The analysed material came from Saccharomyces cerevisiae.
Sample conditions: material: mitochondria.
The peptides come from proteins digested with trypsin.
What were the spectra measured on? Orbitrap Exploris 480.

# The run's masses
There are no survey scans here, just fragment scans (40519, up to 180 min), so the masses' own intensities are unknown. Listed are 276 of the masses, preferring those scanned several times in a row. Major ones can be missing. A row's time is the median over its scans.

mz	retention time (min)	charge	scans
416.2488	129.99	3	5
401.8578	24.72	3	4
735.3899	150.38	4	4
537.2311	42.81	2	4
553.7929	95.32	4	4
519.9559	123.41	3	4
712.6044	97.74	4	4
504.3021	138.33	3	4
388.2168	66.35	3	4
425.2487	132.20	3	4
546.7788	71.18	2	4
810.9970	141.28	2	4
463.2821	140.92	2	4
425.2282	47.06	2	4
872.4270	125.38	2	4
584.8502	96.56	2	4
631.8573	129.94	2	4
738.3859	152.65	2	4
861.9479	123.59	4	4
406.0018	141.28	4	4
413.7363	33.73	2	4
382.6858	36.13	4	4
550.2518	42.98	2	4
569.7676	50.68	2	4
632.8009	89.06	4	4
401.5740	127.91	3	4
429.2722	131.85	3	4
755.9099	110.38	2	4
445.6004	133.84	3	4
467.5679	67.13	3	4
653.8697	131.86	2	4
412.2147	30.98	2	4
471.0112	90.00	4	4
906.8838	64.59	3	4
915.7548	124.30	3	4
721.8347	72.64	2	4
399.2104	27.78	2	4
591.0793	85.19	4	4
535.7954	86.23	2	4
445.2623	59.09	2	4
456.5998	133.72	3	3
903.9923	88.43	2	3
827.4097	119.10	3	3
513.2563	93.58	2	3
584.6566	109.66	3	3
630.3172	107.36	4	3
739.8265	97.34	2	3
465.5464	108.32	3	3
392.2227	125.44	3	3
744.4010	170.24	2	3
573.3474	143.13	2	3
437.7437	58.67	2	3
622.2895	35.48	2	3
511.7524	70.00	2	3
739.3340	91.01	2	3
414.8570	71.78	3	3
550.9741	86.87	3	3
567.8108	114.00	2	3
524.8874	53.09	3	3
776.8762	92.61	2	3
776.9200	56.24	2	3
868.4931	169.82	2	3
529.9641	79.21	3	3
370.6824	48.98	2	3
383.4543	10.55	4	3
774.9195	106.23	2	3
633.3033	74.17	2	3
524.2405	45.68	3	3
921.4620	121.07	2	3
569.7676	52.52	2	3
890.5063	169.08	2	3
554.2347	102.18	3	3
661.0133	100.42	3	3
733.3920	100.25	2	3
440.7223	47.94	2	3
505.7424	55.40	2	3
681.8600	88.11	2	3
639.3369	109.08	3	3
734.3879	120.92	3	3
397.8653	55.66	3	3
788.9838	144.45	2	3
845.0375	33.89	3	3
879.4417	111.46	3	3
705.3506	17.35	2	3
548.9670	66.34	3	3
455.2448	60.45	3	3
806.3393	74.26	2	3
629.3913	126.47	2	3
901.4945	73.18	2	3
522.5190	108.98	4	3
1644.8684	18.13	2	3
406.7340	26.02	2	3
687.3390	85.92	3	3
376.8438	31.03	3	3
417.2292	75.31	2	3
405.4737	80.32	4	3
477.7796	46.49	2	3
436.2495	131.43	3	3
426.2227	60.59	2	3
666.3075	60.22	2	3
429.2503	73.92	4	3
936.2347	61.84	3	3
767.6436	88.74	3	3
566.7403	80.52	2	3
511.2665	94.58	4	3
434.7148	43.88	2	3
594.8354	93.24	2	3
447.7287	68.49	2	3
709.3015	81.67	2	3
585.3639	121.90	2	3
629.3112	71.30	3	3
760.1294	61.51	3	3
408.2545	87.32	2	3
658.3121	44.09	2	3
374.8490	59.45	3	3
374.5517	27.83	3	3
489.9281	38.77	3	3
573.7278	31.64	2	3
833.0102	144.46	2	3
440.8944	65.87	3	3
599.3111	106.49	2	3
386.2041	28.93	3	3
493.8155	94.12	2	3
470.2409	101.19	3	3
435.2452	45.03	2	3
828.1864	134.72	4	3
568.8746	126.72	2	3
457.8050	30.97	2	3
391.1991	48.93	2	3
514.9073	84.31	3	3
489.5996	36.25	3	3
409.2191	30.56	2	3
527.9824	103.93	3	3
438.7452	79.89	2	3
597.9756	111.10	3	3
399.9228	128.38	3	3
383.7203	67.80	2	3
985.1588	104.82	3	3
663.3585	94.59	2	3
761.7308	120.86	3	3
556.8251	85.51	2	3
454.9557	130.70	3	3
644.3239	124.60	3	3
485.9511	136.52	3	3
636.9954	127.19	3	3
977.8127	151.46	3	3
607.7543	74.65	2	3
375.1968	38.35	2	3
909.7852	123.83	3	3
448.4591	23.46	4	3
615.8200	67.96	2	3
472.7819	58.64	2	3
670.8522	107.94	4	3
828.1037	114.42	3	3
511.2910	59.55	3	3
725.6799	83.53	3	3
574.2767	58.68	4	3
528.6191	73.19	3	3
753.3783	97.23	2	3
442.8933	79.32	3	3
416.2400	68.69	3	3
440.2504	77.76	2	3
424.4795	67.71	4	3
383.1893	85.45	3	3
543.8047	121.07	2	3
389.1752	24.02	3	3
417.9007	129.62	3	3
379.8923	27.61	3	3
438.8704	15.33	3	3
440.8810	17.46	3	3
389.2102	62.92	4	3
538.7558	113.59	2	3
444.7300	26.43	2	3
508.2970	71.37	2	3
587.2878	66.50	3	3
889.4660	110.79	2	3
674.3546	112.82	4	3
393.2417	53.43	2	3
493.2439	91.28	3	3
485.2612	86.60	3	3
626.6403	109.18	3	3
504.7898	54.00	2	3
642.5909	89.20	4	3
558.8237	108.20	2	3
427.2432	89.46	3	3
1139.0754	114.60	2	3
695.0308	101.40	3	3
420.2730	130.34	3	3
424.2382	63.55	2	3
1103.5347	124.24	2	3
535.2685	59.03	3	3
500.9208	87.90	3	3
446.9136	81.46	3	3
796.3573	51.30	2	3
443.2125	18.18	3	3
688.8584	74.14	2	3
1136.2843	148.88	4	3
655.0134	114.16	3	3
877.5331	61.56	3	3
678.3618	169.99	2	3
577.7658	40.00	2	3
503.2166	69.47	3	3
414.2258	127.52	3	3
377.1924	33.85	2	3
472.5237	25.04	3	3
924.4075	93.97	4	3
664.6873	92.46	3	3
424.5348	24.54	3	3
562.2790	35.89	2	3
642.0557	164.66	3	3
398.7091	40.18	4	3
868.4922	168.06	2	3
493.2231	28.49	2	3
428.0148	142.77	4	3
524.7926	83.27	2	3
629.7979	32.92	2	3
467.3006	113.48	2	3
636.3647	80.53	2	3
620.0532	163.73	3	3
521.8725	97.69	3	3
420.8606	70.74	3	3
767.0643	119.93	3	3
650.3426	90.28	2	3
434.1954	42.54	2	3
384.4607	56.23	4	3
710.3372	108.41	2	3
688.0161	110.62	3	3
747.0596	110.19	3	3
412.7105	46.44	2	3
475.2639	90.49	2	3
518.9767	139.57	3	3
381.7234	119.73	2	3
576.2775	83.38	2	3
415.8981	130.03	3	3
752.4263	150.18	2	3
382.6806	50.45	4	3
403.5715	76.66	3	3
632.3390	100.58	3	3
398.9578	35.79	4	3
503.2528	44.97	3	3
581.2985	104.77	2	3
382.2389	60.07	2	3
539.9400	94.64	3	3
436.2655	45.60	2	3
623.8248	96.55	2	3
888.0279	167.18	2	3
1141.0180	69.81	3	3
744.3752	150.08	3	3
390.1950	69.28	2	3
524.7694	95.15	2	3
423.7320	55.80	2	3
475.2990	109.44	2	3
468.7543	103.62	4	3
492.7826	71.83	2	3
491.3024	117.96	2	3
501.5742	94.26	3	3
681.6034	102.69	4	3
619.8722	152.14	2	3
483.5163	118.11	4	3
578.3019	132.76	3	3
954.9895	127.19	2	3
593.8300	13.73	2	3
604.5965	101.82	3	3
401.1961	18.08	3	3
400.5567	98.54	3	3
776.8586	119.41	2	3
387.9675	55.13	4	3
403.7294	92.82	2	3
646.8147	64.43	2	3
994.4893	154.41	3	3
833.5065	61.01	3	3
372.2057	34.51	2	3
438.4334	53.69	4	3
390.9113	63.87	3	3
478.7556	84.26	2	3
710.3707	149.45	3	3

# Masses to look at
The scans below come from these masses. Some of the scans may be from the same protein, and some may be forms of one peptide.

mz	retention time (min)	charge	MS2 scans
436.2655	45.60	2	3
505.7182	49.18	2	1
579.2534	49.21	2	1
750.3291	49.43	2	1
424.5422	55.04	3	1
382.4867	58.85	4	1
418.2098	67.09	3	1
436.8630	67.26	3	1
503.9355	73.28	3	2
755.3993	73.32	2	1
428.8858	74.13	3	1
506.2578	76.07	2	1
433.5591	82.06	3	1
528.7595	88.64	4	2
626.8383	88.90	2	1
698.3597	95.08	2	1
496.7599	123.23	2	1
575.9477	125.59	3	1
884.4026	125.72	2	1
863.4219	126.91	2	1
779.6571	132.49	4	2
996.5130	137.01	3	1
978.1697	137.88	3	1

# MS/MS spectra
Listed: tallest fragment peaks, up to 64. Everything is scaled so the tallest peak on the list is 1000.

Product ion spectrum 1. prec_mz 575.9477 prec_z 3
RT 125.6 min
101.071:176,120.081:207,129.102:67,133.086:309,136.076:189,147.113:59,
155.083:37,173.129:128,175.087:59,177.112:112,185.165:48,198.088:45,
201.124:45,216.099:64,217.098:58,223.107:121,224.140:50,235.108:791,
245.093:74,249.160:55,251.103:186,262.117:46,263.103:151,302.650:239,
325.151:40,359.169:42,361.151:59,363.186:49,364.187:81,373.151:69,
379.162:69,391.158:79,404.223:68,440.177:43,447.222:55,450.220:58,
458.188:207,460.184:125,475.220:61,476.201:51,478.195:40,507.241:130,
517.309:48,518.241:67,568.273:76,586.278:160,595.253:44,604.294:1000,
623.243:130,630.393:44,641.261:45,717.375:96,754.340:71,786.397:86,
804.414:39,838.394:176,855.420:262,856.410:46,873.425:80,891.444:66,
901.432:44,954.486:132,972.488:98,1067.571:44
Fragment annotation: no ion series assigned
Possible identities: unknown

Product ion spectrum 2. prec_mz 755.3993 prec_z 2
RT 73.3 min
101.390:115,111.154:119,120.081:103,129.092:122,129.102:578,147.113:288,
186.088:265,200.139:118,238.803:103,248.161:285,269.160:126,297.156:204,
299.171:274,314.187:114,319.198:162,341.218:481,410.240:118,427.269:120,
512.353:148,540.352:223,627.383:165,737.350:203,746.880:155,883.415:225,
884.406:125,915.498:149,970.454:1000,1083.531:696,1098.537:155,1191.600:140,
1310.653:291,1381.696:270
Fragment annotation: y1 +K = 147.113, y2 +T = 248.161, y3 +A = 319.198, y8 = 883.415, y9 +S = 970.454, y10 +L = 1083.531, y12 +NL = 1310.653, y13 +A = 1381.696, b2 +KA = 200.139, b3 +N = 314.187, b4 +L = 427.269, b5 +L = 540.352, b6 +S = 627.383, b9 +SSN = 915.498, b11 +FE = 1191.600, y1-H2O = 129.102, b3-NH3 = 297.156, b4-NH3 = 410.240, a5 = 512.353, precursor-NH3++ = 746.880, internal AN = 186.088, internal ANL = 299.171, internal NLL = 341.218, immonium F = 120.081
Possible identities:
1. KANLLSSSNFEATK [firm, 99%]
From: Cytochrome b-c1 complex subunit 1, mitochondrial (COR1, P07256)

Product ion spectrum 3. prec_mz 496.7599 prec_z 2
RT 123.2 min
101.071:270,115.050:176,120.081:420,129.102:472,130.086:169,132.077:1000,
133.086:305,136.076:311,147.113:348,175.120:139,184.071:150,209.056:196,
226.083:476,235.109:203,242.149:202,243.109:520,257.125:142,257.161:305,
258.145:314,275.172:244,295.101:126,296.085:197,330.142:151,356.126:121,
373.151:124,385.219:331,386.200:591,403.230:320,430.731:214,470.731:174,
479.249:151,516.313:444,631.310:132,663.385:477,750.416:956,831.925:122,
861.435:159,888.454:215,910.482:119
Fragment annotation: y1 +K = 147.113, y2 +Q = 275.172, y3 +Q = 403.230, y4 +I = 516.313, y5 +F = 663.385, y6 +S = 750.416, b2 +NQ = 243.109, b3 +S = 330.142, y1-H2O = 129.102, y1-NH3 = 130.086, y2-H2O = 257.161, y2-NH3 = 258.145, y3-H2O = 385.219, y3-NH3 = 386.200, y7-H2O++ = 430.731, b2-NH3 = 226.083, internal SF = 235.109, internal IQ = 242.149, internal QQ = 257.125, immonium Q = 101.071, immonium F = 120.081
Possible identities:
1. NQSFIQQK [firm, 99%]
From: Cytochrome b-c1 complex subunit 1, mitochondrial (COR1, P07256)

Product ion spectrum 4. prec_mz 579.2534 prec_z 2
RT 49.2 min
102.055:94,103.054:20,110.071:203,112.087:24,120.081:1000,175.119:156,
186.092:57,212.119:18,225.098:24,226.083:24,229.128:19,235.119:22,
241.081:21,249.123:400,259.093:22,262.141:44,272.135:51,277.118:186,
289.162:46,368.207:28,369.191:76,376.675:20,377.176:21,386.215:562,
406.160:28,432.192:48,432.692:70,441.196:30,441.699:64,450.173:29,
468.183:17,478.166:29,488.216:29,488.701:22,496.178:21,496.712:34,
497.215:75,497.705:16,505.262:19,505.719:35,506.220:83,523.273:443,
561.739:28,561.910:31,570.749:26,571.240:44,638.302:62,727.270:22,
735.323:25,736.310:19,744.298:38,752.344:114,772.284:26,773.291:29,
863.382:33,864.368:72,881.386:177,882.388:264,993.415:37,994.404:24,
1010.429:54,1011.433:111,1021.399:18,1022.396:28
Fragment annotation: y1 +R = 175.119, y2 +N = 289.162, y3 +P = 386.215, y4 +H = 523.273, y4++ = 262.141, y5 +D = 638.302, y6 +N = 752.344, y6++ = 376.675, y7 +E = 881.386, y7++ = 441.196, y8 +E = 1010.429, y8++ = 505.719, b2 +FE = 277.118, b3 +E = 406.160, b6 +NDH = 772.284, y2-NH3 = 272.135, y3-H2O = 368.207, y3-NH3 = 369.191, y4-H2O = 505.262, y6-NH3 = 735.323, y7-H2O = 863.382, y7-H2O++ = 432.192, y8-H2O++ = 496.712, a2 = 249.123, a6 = 744.298, internal HP = 235.119, internal EE-H2O = 241.081, internal EE = 259.093, internal ENDH = 496.178, immonium E = 102.055, immonium H = 110.071, immonium R-NH3 = 112.087, immonium F = 120.081
Possible identities:
1. FEENDHPNR [firm, 99%]
From: Cytochrome b-c1 complex subunit 1, mitochondrial (COR1, P07256)

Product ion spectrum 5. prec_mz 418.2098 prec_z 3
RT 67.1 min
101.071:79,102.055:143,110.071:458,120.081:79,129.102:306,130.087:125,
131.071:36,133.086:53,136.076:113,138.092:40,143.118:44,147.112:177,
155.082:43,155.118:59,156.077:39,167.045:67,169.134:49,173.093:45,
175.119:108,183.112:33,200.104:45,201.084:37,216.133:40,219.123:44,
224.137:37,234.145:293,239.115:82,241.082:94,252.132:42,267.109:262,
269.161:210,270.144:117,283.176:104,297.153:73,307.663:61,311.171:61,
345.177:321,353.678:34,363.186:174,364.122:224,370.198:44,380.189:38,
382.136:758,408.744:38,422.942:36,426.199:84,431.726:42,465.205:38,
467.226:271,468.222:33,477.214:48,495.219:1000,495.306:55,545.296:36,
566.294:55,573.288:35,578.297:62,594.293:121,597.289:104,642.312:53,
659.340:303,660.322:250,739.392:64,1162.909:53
Fragment annotation: y1 +K = 147.112, y2 +S = 234.145, y3 +E = 363.186, y5 +S(-h2o)I = 545.296, y6 +N = 659.340, b2 +HE = 267.109, b3 +D = 382.136, b4 +L = 495.219, b5 +V = 594.293, y1-H2O = 129.102, y1-NH3 = 130.087, y2-H2O = 216.133, y3-H2O = 345.177, y3-H2O++ = 173.093, y6-NH3 = 642.312, b3-H2O = 364.122, b4-H2O = 477.214, a2 = 239.115, a4 = 467.226, a5 = 566.294, internal S(-h2o)I-CO = 155.118, internal S(-h2o)I = 183.112, internal NS(-h2o)I = 297.153, internal NS(-h2o)IE = 426.199, immonium E = 102.055, immonium H = 110.071
Possible identities:
1. HEDLVNS(-h2o)IESK [fair, 80%]
2. HEDLVNSIE(-h2o)SK [speculative, 5%]
From: Cytochrome b-c1 complex subunit 1, mitochondrial (COR1, P07256)

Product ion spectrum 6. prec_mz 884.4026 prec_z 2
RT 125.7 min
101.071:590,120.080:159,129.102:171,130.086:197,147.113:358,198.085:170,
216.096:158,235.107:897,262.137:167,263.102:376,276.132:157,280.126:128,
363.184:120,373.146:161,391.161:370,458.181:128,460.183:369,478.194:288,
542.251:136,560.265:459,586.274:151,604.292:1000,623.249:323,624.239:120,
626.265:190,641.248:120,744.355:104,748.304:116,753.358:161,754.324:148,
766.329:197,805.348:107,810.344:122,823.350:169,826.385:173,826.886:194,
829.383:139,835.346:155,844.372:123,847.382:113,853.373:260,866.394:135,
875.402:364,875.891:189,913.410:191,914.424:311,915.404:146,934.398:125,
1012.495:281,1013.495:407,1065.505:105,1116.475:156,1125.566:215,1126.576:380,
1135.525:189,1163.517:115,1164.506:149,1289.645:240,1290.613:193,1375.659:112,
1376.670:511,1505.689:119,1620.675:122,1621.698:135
Fragment annotation: no ion series assigned
Possible identities: unknown

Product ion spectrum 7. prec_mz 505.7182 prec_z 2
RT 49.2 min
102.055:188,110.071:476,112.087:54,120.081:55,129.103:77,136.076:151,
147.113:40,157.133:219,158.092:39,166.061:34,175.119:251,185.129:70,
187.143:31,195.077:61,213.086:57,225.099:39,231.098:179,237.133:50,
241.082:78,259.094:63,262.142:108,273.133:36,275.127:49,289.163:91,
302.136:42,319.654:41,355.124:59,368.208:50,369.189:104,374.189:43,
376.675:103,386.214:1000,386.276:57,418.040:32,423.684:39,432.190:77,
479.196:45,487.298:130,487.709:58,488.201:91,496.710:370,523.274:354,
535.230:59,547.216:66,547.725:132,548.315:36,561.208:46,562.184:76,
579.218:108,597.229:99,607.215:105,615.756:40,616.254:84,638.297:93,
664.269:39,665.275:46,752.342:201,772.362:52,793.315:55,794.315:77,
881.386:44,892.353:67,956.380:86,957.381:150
Against scan 4, this peptide measures about 147.07 Da lighter. Shared peaks include that scan's y2, y3, y4, y4++, y5, y6, y6++ and y7. Shifted by that mass: that scan's b3 to 259.094 (b2 here).
Fragment annotation: y1 +R = 175.119, y2 +N = 289.163, y3 +P = 386.214, y4 +H = 523.274, y4++ = 262.142, y5 +D = 638.297, y5++ = 319.654, y6 +N = 752.342, y6++ = 376.675, y7 +E = 881.386, b2 +EE = 259.094, y1-NH3 = 158.092, y3-NH3 = 369.189, y7-H2O++ = 432.190, b2-H2O = 241.082, b3-H2O = 355.124, b5-H2O = 607.215, a1 = 102.055, a2 = 231.098, precursor-H2O++ = 496.710, immonium H = 110.071, immonium R-NH3 = 112.087
Possible identities:
1. EENDHPNR [firm, 99%]
From: Cytochrome b-c1 complex subunit 1, mitochondrial (COR1, P07256)

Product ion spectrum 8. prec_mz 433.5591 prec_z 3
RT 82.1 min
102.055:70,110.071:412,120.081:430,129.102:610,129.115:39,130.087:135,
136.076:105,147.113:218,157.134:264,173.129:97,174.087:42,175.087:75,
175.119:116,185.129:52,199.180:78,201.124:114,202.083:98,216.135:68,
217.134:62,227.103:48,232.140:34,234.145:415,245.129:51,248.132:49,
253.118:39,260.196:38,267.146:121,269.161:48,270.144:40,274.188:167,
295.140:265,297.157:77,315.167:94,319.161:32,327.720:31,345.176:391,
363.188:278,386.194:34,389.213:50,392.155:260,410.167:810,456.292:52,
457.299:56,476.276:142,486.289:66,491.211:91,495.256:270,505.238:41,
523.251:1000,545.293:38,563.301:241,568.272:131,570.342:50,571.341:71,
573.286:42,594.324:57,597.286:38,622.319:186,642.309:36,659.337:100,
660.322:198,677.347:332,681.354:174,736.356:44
Fragment annotation: no ion series assigned
Possible identities: no confident match

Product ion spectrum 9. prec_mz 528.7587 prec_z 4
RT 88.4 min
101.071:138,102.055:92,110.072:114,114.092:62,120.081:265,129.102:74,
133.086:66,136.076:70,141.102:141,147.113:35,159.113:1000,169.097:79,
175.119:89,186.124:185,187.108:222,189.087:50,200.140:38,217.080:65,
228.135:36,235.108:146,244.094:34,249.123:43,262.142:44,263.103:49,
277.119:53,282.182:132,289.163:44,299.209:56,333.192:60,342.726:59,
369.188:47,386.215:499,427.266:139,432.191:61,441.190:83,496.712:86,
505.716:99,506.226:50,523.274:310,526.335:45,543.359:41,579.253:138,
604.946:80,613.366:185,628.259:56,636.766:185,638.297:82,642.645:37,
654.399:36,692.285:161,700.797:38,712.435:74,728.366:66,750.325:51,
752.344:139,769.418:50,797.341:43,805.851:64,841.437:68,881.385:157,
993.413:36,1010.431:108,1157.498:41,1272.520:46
Compared with scan 4, the neutral mass is about 954.51 Da heavier. The peaks in common include scan 4's y4, y4++, y5, y6, y7, y7++, y8 and y8++.
Fragment annotation: y1 +R = 175.119, y2 +N = 289.163, y3 +P = 386.215, y4 +H = 523.274, y4++ = 262.142, y5 +D = 638.297, y6 +N = 752.344, y7 +E = 881.385, y7++ = 441.190, y8 +E = 1010.431, y8++ = 505.716, y9 +F = 1157.498, y9++ = 579.253, y10 +D = 1272.520, y10++ = 636.766, y11++ +Q = 700.797, y12++ +V = 750.325, y14+++ +K(cam)Q = 604.946, y15+++ +L = 642.645, b2 +SV = 187.108, b5 +LK(cam)Q = 613.366, b6 +V = 712.435, y3-NH3 = 369.188, y7-H2O++ = 432.191, y8-NH3 = 993.413, y8-H2O++ = 496.712, y10-NH3++ = 628.259, y11-NH3++ = 692.285, y13-NH3++ = 805.851, b2-H2O = 169.097, b3-H2O = 282.182, a2 = 159.113, internal QV-CO = 200.140, internal QV = 228.135, internal DF-CO = 235.108, internal QD = 244.094, internal FE-CO = 249.123, internal DF = 263.103, internal FE = 277.119, internal LK(cam) = 299.209, internal LK(cam)Q = 427.266, internal VLK(cam)Q = 526.335, immonium Q = 101.071, immonium E = 102.055, immonium H = 110.072, immonium F = 120.081
Possible identities:
1. SVLK(cam)QVQDFEENDHPNR [fair, 70%]
From: Cytochrome b-c1 complex subunit 1, mitochondrial (COR1, P07256), if the peptide is right

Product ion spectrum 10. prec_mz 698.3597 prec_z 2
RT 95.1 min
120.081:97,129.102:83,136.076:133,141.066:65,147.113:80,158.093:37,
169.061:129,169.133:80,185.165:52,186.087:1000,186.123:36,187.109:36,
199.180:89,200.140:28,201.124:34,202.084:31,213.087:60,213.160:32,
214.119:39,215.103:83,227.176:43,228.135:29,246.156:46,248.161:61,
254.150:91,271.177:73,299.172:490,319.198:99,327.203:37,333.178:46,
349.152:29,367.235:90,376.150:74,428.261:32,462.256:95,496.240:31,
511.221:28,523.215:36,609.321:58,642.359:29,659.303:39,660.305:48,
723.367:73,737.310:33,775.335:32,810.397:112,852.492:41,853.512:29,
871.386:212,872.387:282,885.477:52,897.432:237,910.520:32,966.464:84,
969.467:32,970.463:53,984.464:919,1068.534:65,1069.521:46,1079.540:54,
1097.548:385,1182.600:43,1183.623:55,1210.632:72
Relative to scan 2, the neutral mass is about 114.08 Da lighter. Recurring here: that scan's y1, y2 and y3.
Fragment annotation: y1 +K = 147.113, y2 +T = 248.161, y3 +A = 319.198, y4 +E(me) = 462.256, y5 +F = 609.321, y6 +N = 723.367, y7 +S = 810.397, y8 +S = 897.432, y9 +S = 984.464, y10 +L = 1097.548, y11 +L = 1210.632, b2 +AN = 186.087, b3 +L = 299.172, y1-H2O = 129.102, y10-H2O = 1079.540, b2-NH3 = 169.061, a2 = 158.093, a3 = 271.177, internal E(me)A-CO = 187.109, internal LL-CO = 199.180, internal NL-CO = 200.140, internal LS = 201.124, internal SN = 202.084, internal E(me)A = 215.103, internal LL = 227.176, internal NL = 228.135, internal SNF = 349.152, internal SSSN = 376.150, immonium F = 120.081
Possible identities:
1. ANLLSSSNFE(me)ATK [good, 90%]
From: Cytochrome b-c1 complex subunit 1, mitochondrial (COR1, P07256)

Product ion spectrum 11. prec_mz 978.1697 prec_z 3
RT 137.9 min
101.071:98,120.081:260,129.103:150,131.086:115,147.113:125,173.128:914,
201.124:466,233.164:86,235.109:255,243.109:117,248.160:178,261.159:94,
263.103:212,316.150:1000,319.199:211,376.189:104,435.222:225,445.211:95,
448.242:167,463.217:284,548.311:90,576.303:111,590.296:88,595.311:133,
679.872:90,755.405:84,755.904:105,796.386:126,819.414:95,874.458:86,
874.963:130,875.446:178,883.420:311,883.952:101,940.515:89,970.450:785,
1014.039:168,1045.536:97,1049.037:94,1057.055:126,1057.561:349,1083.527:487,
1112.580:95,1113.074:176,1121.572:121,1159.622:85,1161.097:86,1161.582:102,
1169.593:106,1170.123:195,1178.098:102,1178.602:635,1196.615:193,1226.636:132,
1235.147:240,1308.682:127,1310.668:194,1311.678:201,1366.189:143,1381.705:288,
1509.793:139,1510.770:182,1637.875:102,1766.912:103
Fragment annotation: y1 +K = 147.113, y2 +T = 248.160, y3 +A = 319.199, y4 +E = 448.242, y5 +F = 595.311, y7 +SN = 796.386, y8 +S = 883.420, y9 +S = 970.450, y10 +L = 1083.527, y11 +L = 1196.615, y12 +N = 1310.668, y13 +A = 1381.705, y14 +K = 1509.793, y14++ = 755.405, y15 +Q = 1637.875, y15++ = 819.414, y16 +Q(deam) = 1766.912, y16++ = 883.952, y18++ +FI = 1014.039, y19++ +S = 1057.561, y20++ +Q = 1121.572, y21++ +N = 1178.602, y22++ +L = 1235.147, y23++ +F = 1308.682, y24++ +D = 1366.189, b2 +SL = 201.124, b3 +D = 316.150, b4 +F = 463.217, b5 +L = 576.303, y1-H2O = 129.103, y11-NH3++ = 590.296, y16-NH3++ = 875.446, y19-NH3++ = 1049.037, y20-H2O++ = 1112.580, y20-NH3++ = 1113.074, y21-H2O++ = 1169.593, y22-NH3++ = 1226.636, b4-H2O = 445.211, a2 = 173.128, a5 = 548.311, internal FL-CO = 233.164, internal SF = 235.109, internal NQ = 243.109, internal FL = 261.159, internal DF = 263.103, internal LDF = 376.189, immonium Q = 101.071, immonium F = 120.081, y14++ isotope = 755.904, y12 isotope = 1311.678
Possible identities:
1. SLDFLNQSFIQ(deam)QKANLLSSSNFEATK selected as M+1 [fair, 65%]
2. SLDFLNQSFIQQ(deam)KANLLSSSNFEATK selected as M+1 [speculative, 20%]
From: Cytochrome b-c1 complex subunit 1, mitochondrial (COR1, P07256)

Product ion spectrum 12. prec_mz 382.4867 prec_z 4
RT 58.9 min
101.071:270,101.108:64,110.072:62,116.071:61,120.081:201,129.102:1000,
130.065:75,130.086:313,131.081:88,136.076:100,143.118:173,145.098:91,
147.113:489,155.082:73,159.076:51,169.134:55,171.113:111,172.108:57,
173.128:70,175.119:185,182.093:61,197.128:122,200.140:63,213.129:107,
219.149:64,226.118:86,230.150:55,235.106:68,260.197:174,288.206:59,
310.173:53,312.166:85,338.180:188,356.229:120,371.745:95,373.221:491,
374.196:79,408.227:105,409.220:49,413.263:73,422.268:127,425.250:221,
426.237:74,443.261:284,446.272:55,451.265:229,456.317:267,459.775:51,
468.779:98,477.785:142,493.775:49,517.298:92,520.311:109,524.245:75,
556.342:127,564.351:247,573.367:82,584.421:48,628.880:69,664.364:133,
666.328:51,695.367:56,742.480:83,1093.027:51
Fragment annotation: y1 +K = 147.113, y2 +L = 260.197, y4 +PV = 456.317, y7 +GTK = 742.480, y7++ = 371.745, y8++ +T = 422.268, b3 +KNL = 356.229, b4 +S = 443.261, b5 +L = 556.342, y1-H2O = 129.102, y1-NH3 = 130.086, y8-H2O++ = 413.263, y9-NH3++ = 477.785, b2-NH3 = 226.118, b4-H2O = 425.250, b4-NH3 = 426.237, b4-H2O++ = 213.129, a1 = 101.108, immonium Q = 101.071
Possible identities:
1. KNLSLQTGTKPVLK [firm, 99%]
From: Cytochrome b-c1 complex subunit 1, mitochondrial (COR1, P07256)

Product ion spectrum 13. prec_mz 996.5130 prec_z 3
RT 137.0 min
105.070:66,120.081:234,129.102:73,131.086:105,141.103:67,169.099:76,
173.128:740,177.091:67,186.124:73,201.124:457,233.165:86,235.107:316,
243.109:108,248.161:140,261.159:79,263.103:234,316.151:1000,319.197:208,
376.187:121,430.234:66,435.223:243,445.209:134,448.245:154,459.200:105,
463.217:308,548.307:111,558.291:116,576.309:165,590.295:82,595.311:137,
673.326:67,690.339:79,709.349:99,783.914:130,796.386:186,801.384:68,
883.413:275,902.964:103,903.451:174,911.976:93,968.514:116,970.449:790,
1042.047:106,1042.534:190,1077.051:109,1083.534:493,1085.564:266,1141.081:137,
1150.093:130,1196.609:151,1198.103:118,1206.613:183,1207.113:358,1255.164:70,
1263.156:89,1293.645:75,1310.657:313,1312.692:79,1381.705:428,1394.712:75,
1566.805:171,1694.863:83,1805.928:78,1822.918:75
Compared with scan 2, the neutral mass is about 1477.73 Da heavier. Recurring here: scan 2's y2, y3, y8, y9, y10, y12 and y13.
Fragment annotation: y2 +TK = 248.161, y3 +A = 319.197, y4 +E = 448.245, y5 +F = 595.311, y6 +N = 709.349, y7 +S = 796.386, y8 +S = 883.413, y9 +S = 970.449, y10 +L = 1083.534, y11 +L = 1196.609, y12 +N = 1310.657, y13 +A = 1381.705, y14 +K(cam) = 1566.805, y14++ = 783.914, y15 +Q = 1694.863, y16 +Q = 1822.918, y16++ = 911.976, y17++ +I = 968.514, y18++ +F = 1042.047, y19++ +S = 1085.564, y21++ +NQ = 1206.613, y22++ +L = 1263.156, b2 +SL = 201.124, b3 +D = 316.151, b4 +F = 463.217, b5 +L = 576.309, b6 +N = 690.339, b11 = 1293.645, y1-H2O = 129.102, y4-H2O = 430.234, y11-NH3++ = 590.295, y16-NH3 = 1805.928, y16-H2O++ = 902.964, y16-NH3++ = 903.451, y19-NH3++ = 1077.051, y20-NH3++ = 1141.081, y21-NH3++ = 1198.103, b4-H2O = 445.209, b5-H2O = 558.291, b6-NH3 = 673.326, b7-NH3 = 801.384, a2 = 173.128, a4 = 435.223, a5 = 548.307, internal FL-CO = 233.165, internal SF = 235.107, internal NQ = 243.109, internal FL = 261.159, internal DF = 263.103, internal LDF = 376.187, immonium F = 120.081, y21++ isotope = 1207.113
Possible identities:
1. SLDFLNQSFIQQK(cam)ANLLSSSNFEATK [good, 90%]
From: Cytochrome b-c1 complex subunit 1, mitochondrial (COR1, P07256)

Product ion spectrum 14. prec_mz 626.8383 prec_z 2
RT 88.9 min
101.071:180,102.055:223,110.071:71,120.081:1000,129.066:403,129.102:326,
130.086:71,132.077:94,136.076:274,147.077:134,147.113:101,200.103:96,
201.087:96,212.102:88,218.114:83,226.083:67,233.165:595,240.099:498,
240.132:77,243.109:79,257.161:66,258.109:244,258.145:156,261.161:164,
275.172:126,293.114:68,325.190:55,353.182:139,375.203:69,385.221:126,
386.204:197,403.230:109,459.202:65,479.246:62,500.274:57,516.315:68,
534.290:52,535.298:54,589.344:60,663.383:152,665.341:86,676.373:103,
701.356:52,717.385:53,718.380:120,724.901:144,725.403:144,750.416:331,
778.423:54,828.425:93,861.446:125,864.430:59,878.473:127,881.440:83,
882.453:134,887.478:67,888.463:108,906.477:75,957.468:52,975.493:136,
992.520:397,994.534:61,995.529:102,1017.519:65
Against scan 3, this peptide measures about 260.16 Da heavier. The peaks in common include scan 3's y1, y2, y3, y4, y5 and y6.
Fragment annotation: y1 +K = 147.113, y2 +Q = 275.172, y3 +Q = 403.230, y4 +I = 516.315, y5 +F = 663.383, y6 +S = 750.416, y7 +Q = 878.473, y8 +N = 992.520, b2 +FL = 261.161, b3 +N = 375.203, y1-H2O = 129.102, y1-NH3 = 130.086, y2-H2O = 257.161, y2-NH3 = 258.145, y3-H2O = 385.221, y3-NH3 = 386.204, y7-NH3 = 861.446, y8-NH3 = 975.493, a2 = 233.165, internal NQ = 243.109, immonium Q = 101.071, immonium F = 120.081
Possible identities:
1. FLNQSFIQQK [firm, 99%]
From: Cytochrome b-c1 complex subunit 1, mitochondrial (COR1, P07256)

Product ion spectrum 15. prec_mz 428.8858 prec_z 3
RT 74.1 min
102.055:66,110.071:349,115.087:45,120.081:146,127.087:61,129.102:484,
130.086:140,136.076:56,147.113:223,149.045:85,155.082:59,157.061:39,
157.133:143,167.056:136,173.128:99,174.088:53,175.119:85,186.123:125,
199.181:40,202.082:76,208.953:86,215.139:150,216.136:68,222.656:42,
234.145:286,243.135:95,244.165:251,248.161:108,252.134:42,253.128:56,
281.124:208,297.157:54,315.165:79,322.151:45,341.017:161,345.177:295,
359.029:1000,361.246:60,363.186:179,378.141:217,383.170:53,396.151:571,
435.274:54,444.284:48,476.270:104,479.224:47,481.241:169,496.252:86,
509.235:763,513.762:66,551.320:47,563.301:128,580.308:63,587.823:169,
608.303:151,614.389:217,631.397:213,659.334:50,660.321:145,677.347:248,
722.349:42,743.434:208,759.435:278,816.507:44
Fragment annotation: y1 +K = 147.113, y2 +S = 234.145, y3 +E = 363.186, y4 +I = 476.270, y5 +S = 563.301, y6 +N = 677.347, b2 +HE(me) = 281.124, b3 +D = 396.151, b4 +L = 509.235, b5 +V = 608.303, b6 +N = 722.349, y1-H2O = 129.102, y1-NH3 = 130.086, y2-H2O = 216.136, y3-H2O = 345.177, y6-H2O = 659.334, y6-NH3 = 660.321, b3-H2O = 378.141, a2 = 253.128, a4 = 481.241, a5 = 580.308, internal NS-CO = 174.088, internal NS = 202.082, internal IE-CO = 215.139, internal IE = 243.135, internal NSI-H2O = 297.157, internal NSI = 315.165, immonium E = 102.055, immonium H = 110.071
Possible identities:
1. HE(me)DLVNSIESK [good, 85%]
From: Cytochrome b-c1 complex subunit 1, mitochondrial (COR1, P07256)

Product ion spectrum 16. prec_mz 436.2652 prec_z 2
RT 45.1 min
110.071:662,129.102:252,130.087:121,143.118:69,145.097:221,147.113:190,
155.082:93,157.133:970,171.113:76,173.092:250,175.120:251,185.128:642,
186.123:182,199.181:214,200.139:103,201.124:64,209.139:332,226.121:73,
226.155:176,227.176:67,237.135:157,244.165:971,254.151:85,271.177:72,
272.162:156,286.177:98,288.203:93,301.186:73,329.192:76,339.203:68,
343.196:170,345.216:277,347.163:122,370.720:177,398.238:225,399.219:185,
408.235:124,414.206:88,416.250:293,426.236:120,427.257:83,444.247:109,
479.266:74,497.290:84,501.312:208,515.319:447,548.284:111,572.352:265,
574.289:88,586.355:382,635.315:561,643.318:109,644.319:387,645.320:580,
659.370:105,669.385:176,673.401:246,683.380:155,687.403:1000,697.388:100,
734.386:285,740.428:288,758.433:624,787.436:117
Fragment annotation: y1 +K = 147.113, y2 +P = 244.165, y3 +T = 345.216, y4 +A = 416.250, y5 +V = 515.319, y6 +A = 586.355, y7 +T = 687.403, y8 +A = 758.433, b2 +LA = 185.128, b3 +T = 286.177, y1-H2O = 129.102, y1-NH3 = 130.087, y2-H2O = 226.155, y4-H2O = 398.238, y8-H2O = 740.428, y8-H2O++ = 370.720, b4-H2O = 339.203, a2 = 157.133, precursor-H2O++ = 427.257, internal AV-CO = 143.118, internal AT-CO = 145.097, internal AT-H2O = 155.082, internal AV = 171.113, internal AT = 173.092, internal TAV-H2O = 254.151, internal TAV = 272.162, internal ATAV = 343.196
Possible identities:
1. LATAVATPK [firm, 99%]
From: Cytochrome b-c1 complex subunit 1, mitochondrial (COR1, P07256)

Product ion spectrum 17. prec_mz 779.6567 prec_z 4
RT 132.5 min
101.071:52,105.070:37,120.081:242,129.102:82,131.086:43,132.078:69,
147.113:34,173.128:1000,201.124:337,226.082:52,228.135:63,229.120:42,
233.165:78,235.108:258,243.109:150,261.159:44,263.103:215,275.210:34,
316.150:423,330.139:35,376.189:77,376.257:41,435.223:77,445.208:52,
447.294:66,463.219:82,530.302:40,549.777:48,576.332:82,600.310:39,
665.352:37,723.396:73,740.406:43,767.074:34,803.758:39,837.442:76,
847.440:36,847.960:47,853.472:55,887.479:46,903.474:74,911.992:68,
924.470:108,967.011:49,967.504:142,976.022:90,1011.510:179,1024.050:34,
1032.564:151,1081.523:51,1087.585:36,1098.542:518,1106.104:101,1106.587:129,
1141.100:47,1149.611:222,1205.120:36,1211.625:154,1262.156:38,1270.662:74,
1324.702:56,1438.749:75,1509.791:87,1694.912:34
Relative to scan 13, the neutral mass is about 128.08 Da heavier. Shared peaks include that scan's b2, b3 and b4. Shifted by that mass: scan 13's y4 to 576.332 (y5 here), y5 to 723.396 (y6 here), y6 to 837.442 (y7 here), y7 to 924.470 (y8 here), y8 to 1011.510 (y9 here).
Fragment annotation: y1 +K = 147.113, y2 +K = 275.210, y3 +T = 376.257, y4 +A = 447.294, y5 +E = 576.332, y6 +F = 723.396, y7 +N = 837.442, y8 +S = 924.470, y9 +S = 1011.510, y10 +S = 1098.542, y10++ = 549.777, y11 +L = 1211.625, y12 +L = 1324.702, y13 +N = 1438.749, y14 +A = 1509.791, y15 +K(cam) = 1694.912, y15++ = 847.960, y16++ +Q = 911.992, y17++ +Q = 976.022, y18++ +I = 1032.564, y19++ +F = 1106.104, y20++ +S = 1149.611, y22+++ +NQ = 847.440, b2 +SL = 201.124, b3 +D = 316.150, b4 +F = 463.219, b22++ = 1270.662, y1-H2O = 129.102, y10-NH3 = 1081.523, y16-NH3++ = 903.474, y17-H2O++ = 967.011, y17-NH3++ = 967.504, y18-NH3++ = 1024.050, y20-NH3++ = 1141.100, y21-NH3++ = 1205.120, y22-NH3++ = 1262.156, b4-H2O = 445.208, b19-H2O++ = 1087.585, a2 = 173.128, a4 = 435.223, internal LN = 228.135, internal LD = 229.120, internal FL-CO = 233.165, internal SF = 235.108, internal NQ = 243.109, internal FL = 261.159, internal DF = 263.103, internal NQS = 330.139, internal LDF = 376.189, immonium Q = 101.071, immonium F = 120.081
Possible identities:
1. SLDFLNQSFIQQK(cam)ANLLSSSNFEATKK [good, 90%]
From: Cytochrome b-c1 complex subunit 1, mitochondrial (COR1, P07256)

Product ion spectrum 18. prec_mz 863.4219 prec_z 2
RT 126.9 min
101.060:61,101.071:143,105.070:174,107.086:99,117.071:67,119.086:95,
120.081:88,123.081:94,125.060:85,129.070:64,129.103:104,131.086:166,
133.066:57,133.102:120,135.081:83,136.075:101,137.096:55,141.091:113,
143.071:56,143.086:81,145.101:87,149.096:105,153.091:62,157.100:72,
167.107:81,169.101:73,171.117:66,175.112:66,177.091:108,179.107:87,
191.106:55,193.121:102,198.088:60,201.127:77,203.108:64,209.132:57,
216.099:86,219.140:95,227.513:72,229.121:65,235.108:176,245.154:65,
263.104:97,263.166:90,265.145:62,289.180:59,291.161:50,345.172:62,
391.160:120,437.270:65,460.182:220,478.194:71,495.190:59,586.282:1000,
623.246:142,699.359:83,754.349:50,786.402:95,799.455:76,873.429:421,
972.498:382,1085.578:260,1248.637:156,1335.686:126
Fragment annotation: y3 +TD(-h2o)K = 345.172, y6 +PGS = 586.282, y7 +L = 699.359, y8 +S = 786.402, y9 +S = 873.429, y10 +V = 972.498, y11 +I = 1085.578, y12 +Y = 1248.637, y13 +S = 1335.686, b2 +DF = 263.104, b3 +Q = 391.160, b4 +S = 478.194, b6 +YI = 754.349, y1-H2O = 129.103, b4-H2O = 460.182, b5-H2O = 623.246, a2 = 235.108, internal QS-H2O = 198.088, internal QS = 216.099, immonium Q = 101.071, immonium F = 120.081, immonium Y = 136.075
Possible identities:
1. DFQSYIVSSLPGSTD(-h2o)K [tentative, 50%]
2. DFQSYIVSSLPGST(-h2o)DK [speculative, 30%]
3. DFQSYIVSSLPGS(-h2o)TDK [speculative, 5%]
From: Cytochrome b-c1 complex subunit 1, mitochondrial (COR1, P07256)

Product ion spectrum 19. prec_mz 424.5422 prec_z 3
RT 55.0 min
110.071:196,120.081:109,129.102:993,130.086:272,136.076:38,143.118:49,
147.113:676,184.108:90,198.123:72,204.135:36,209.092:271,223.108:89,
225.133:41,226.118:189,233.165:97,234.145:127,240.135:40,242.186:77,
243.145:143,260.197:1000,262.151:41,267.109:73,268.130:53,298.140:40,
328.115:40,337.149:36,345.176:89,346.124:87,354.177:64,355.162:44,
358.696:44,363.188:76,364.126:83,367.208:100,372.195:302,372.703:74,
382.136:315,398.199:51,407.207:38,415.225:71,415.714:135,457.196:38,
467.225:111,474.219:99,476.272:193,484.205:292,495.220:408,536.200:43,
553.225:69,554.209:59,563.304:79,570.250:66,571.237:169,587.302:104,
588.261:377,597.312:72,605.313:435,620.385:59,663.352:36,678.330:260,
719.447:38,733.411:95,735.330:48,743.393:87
Against scan 15, this peptide measures about 13.03 Da lighter. Recurring here: scan 15's y1, y2, y3, y4 and y5.
Fragment annotation: y1 +K = 147.113, y2 +S = 234.145, y3 +E = 363.188, y4 +I = 476.272, y5 +S = 563.304, y6 +N(deam) = 678.330, b2 +HE = 267.109, b3 +D = 382.136, b4 +L = 495.220, b6++ +VN(deam) = 355.162, y1-H2O = 129.102, y1-NH3 = 130.086, y3-H2O = 345.176, b3-H2O = 364.126, a4 = 467.225, immonium H = 110.071
Possible identities:
1. HEDLVN(deam)SIESK [firm, 99%]
From: Cytochrome b-c1 complex subunit 1, mitochondrial (COR1, P07256)

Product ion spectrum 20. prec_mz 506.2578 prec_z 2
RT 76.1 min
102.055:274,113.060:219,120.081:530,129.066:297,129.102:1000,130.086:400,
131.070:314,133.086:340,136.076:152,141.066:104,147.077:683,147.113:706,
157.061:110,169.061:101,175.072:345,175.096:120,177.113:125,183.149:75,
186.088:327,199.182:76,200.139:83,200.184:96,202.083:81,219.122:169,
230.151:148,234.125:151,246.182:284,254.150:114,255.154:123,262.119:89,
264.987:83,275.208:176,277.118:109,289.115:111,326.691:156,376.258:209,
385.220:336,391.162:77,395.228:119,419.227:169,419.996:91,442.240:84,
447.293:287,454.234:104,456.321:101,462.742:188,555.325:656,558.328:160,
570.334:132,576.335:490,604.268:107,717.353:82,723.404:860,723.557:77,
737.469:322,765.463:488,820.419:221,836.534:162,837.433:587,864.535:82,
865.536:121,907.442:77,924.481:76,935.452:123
Against scan 17, this peptide measures about 2104.10 Da lighter. Recurring here: that scan's y1, y2, y3, y4, y5, y6 and y8.
Fragment annotation: y1 +K = 147.113, y2 +K = 275.208, y3 +T = 376.258, y4 +A = 447.293, y5 +E = 576.335, y6 +F = 723.404, y7++ +N = 419.227, y8 +S = 924.481, y8++ = 462.742, b2 +SS = 175.072, b3 +N = 289.115, y1-H2O = 129.102, y1-NH3 = 130.086, y5-H2O = 558.328, y7-NH3 = 820.419, y8-NH3++ = 454.234, b2-H2O = 157.061, a2 = 147.077, internal SN = 202.083, internal TK = 230.151, internal NF-CO = 234.125, internal NF = 262.119, internal FE = 277.118, internal NFE = 391.162, immonium E = 102.055, immonium F = 120.081
Possible identities:
1. SSNFEATKK [firm, 99%]
From: Cytochrome b-c1 complex subunit 1, mitochondrial (COR1, P07256)

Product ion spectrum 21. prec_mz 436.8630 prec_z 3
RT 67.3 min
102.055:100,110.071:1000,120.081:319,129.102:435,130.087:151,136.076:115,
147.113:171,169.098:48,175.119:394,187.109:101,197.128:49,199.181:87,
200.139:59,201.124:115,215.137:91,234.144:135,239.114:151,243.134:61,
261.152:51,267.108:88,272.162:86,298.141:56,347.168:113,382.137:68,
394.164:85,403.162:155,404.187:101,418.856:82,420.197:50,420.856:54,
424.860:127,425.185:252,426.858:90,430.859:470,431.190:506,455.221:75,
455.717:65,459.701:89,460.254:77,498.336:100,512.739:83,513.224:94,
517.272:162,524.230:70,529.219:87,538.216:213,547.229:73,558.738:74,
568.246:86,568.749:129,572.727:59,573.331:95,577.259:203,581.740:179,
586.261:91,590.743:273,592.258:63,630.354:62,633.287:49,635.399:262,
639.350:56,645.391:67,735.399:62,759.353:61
Against scan 19, this peptide measures about 36.96 Da heavier. Shared peaks include scan 19's b2, b3, y1 and y2.
Fragment annotation: y1 +K = 147.113, y2 +S = 234.144, y10++ = 586.261, b2 +HE = 267.108, b3 +D = 382.137, b9++ = 538.216, b10++ +S = 581.740, y1-H2O = 129.102, y1-NH3 = 130.087, y8-H2O++ = 455.221, y8-NH3++ = 455.717, y9-H2O++ = 512.739, y9-NH3++ = 513.224, y10-H2O++ = 577.259, b9-H2O++ = 529.219, b10-H2O++ = 572.727, a2 = 239.114, precursor-H2O+++ = 430.859, precursor-NH3+++ = 431.190, internal SI = 201.124, immonium E = 102.055, immonium H = 110.071
Possible identities:
1. HEDLVNSIESK with a calcium ion in place of two protons (+37.947 Da) (unlocalised) [good, 90%]
From: Cytochrome b-c1 complex subunit 1, mitochondrial (COR1, P07256)

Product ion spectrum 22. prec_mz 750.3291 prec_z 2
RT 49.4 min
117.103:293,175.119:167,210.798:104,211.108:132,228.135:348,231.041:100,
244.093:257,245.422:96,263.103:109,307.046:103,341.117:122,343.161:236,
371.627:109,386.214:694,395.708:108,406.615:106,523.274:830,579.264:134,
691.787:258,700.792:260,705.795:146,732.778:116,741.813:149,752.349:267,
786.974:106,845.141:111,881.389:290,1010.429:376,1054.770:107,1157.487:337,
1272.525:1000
Relative to scan 4, this peptide measures about 342.15 Da heavier. Recurring here: that scan's y1, y3, y4, y6, y7 and y8.
Fragment annotation: y1 +R = 175.119, y3 +PN = 386.214, y4 +H = 523.274, y6 +ND = 752.349, y7 +E = 881.389, y8 +E = 1010.429, y9 +F = 1157.487, y10 +D = 1272.525, y11++ +Q = 700.792, b2 +VQ = 228.135, b3 +D = 343.161, y11-H2O++ = 691.787, b2-NH3 = 211.108, precursor-NH3++ = 741.813, internal QD = 244.093, internal DF = 263.103
Possible identities:
1. VQDFEENDHPNR [firm, 99%]
From: Cytochrome b-c1 complex subunit 1, mitochondrial (COR1, P07256)

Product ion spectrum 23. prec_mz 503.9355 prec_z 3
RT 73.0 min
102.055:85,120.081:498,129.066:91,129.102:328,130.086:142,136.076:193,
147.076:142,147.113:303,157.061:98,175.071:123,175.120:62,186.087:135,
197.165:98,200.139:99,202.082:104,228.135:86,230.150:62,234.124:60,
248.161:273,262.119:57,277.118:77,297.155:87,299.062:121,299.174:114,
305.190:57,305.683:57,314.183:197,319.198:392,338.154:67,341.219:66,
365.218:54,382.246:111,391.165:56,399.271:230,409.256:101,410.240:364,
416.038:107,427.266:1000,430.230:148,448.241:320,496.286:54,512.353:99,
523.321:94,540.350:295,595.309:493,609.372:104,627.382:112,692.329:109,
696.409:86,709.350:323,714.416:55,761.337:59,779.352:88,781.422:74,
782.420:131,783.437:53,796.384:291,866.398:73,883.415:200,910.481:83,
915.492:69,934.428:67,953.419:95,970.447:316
The same neutral mass as scan 2, at another charge and at about the same time. Recurring here: that scan's b5, b6, b9, y1, y2, y3, y8 and y9.
Fragment annotation: y1 +K = 147.113, y2 +T = 248.161, y3 +A = 319.198, y4 +E = 448.241, y5 +F = 595.309, y6 +N = 709.350, y7 +S = 796.384, y8 +S = 883.415, y9 +S = 970.447, b2 +KA = 200.139, b3 +N = 314.183, b4 +L = 427.266, b5 +L = 540.350, b6 +S = 627.382, b7 +S = 714.416, b9 +SN = 915.492, y1-H2O = 129.102, y1-NH3 = 130.086, y2-H2O = 230.150, y4-H2O = 430.230, y6-NH3 = 692.329, y7-NH3 = 779.352, y9-NH3 = 953.419, b3-NH3 = 297.155, b4-H2O = 409.256, b4-NH3 = 410.240, b5-NH3 = 523.321, b6-H2O = 609.372, b6-H2O++ = 305.190, b6-NH3++ = 305.683, b7-H2O = 696.409, b8-H2O = 783.437, a4 = 399.271, a5 = 512.353, internal SS-CO = 147.076, internal SS-H2O = 157.061, internal SS = 175.071, internal AN = 186.087, internal SN = 202.082, internal NL = 228.135, internal NF-CO = 234.124, internal NF = 262.119, internal FE = 277.118, internal NLL = 341.219, immonium E = 102.055, immonium F = 120.081
Possible identities:
1. KANLLSSSNFEATK [firm, 99%]
From: Cytochrome b-c1 complex subunit 1, mitochondrial (COR1, P07256)

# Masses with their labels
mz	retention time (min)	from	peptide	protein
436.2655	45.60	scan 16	LATAVATPK	COR1
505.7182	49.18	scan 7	EENDHPNR	COR1
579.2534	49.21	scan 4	FEENDHPNR	COR1
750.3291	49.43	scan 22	VQDFEENDHPNR	COR1
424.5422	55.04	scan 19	HEDLVN(deam)SIESK	COR1
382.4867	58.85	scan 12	KNLSLQTGTKPVLK	COR1
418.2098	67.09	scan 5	HEDLVNS(-h2o)IESK (site uncertain)	COR1
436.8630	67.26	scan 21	HEDLVNSIESK with a calcium ion in place of two protons (+37.947 Da) (unlocalised)	COR1
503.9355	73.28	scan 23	KANLLSSSNFEATK	COR1
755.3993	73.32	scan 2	KANLLSSSNFEATK	COR1
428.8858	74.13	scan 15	HE(me)DLVNSIESK	COR1
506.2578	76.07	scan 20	SSNFEATKK	COR1
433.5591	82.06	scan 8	unknown	-
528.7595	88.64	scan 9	SVLK(cam)QVQDFEENDHPNR (uncertain)	COR1, if the peptide is right
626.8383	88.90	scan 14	FLNQSFIQQK	COR1
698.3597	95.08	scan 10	ANLLSSSNFE(me)ATK	COR1
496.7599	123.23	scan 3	NQSFIQQK	COR1
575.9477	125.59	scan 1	unknown	-
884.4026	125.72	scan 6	unknown	-
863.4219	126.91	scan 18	DFQSYIVSSLPGSTD(-h2o)K (site uncertain)	COR1
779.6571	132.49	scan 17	SLDFLNQSFIQQK(cam)ANLLSSSNFEATKK	COR1
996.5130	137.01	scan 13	SLDFLNQSFIQQK(cam)ANLLSSSNFEATK	COR1
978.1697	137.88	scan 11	SLDFLNQSFIQ(deam)QKANLLSSSNFEATK selected as M+1 (uncertain)	COR1

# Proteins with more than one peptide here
- Scans 2, 3, 4, 5, 7, 10, 11, 12, 13, 14, 15, 16, 17, 18, 19, 20, 21, 22 and 23: 14 peptides of Cytochrome b-c1 complex subunit 1, mitochondrial (COR1, P07256). These scans cover residues 18-26, 100-142, 148-159 and 216-239 of its 457 residues. Scan 9 may belong here too.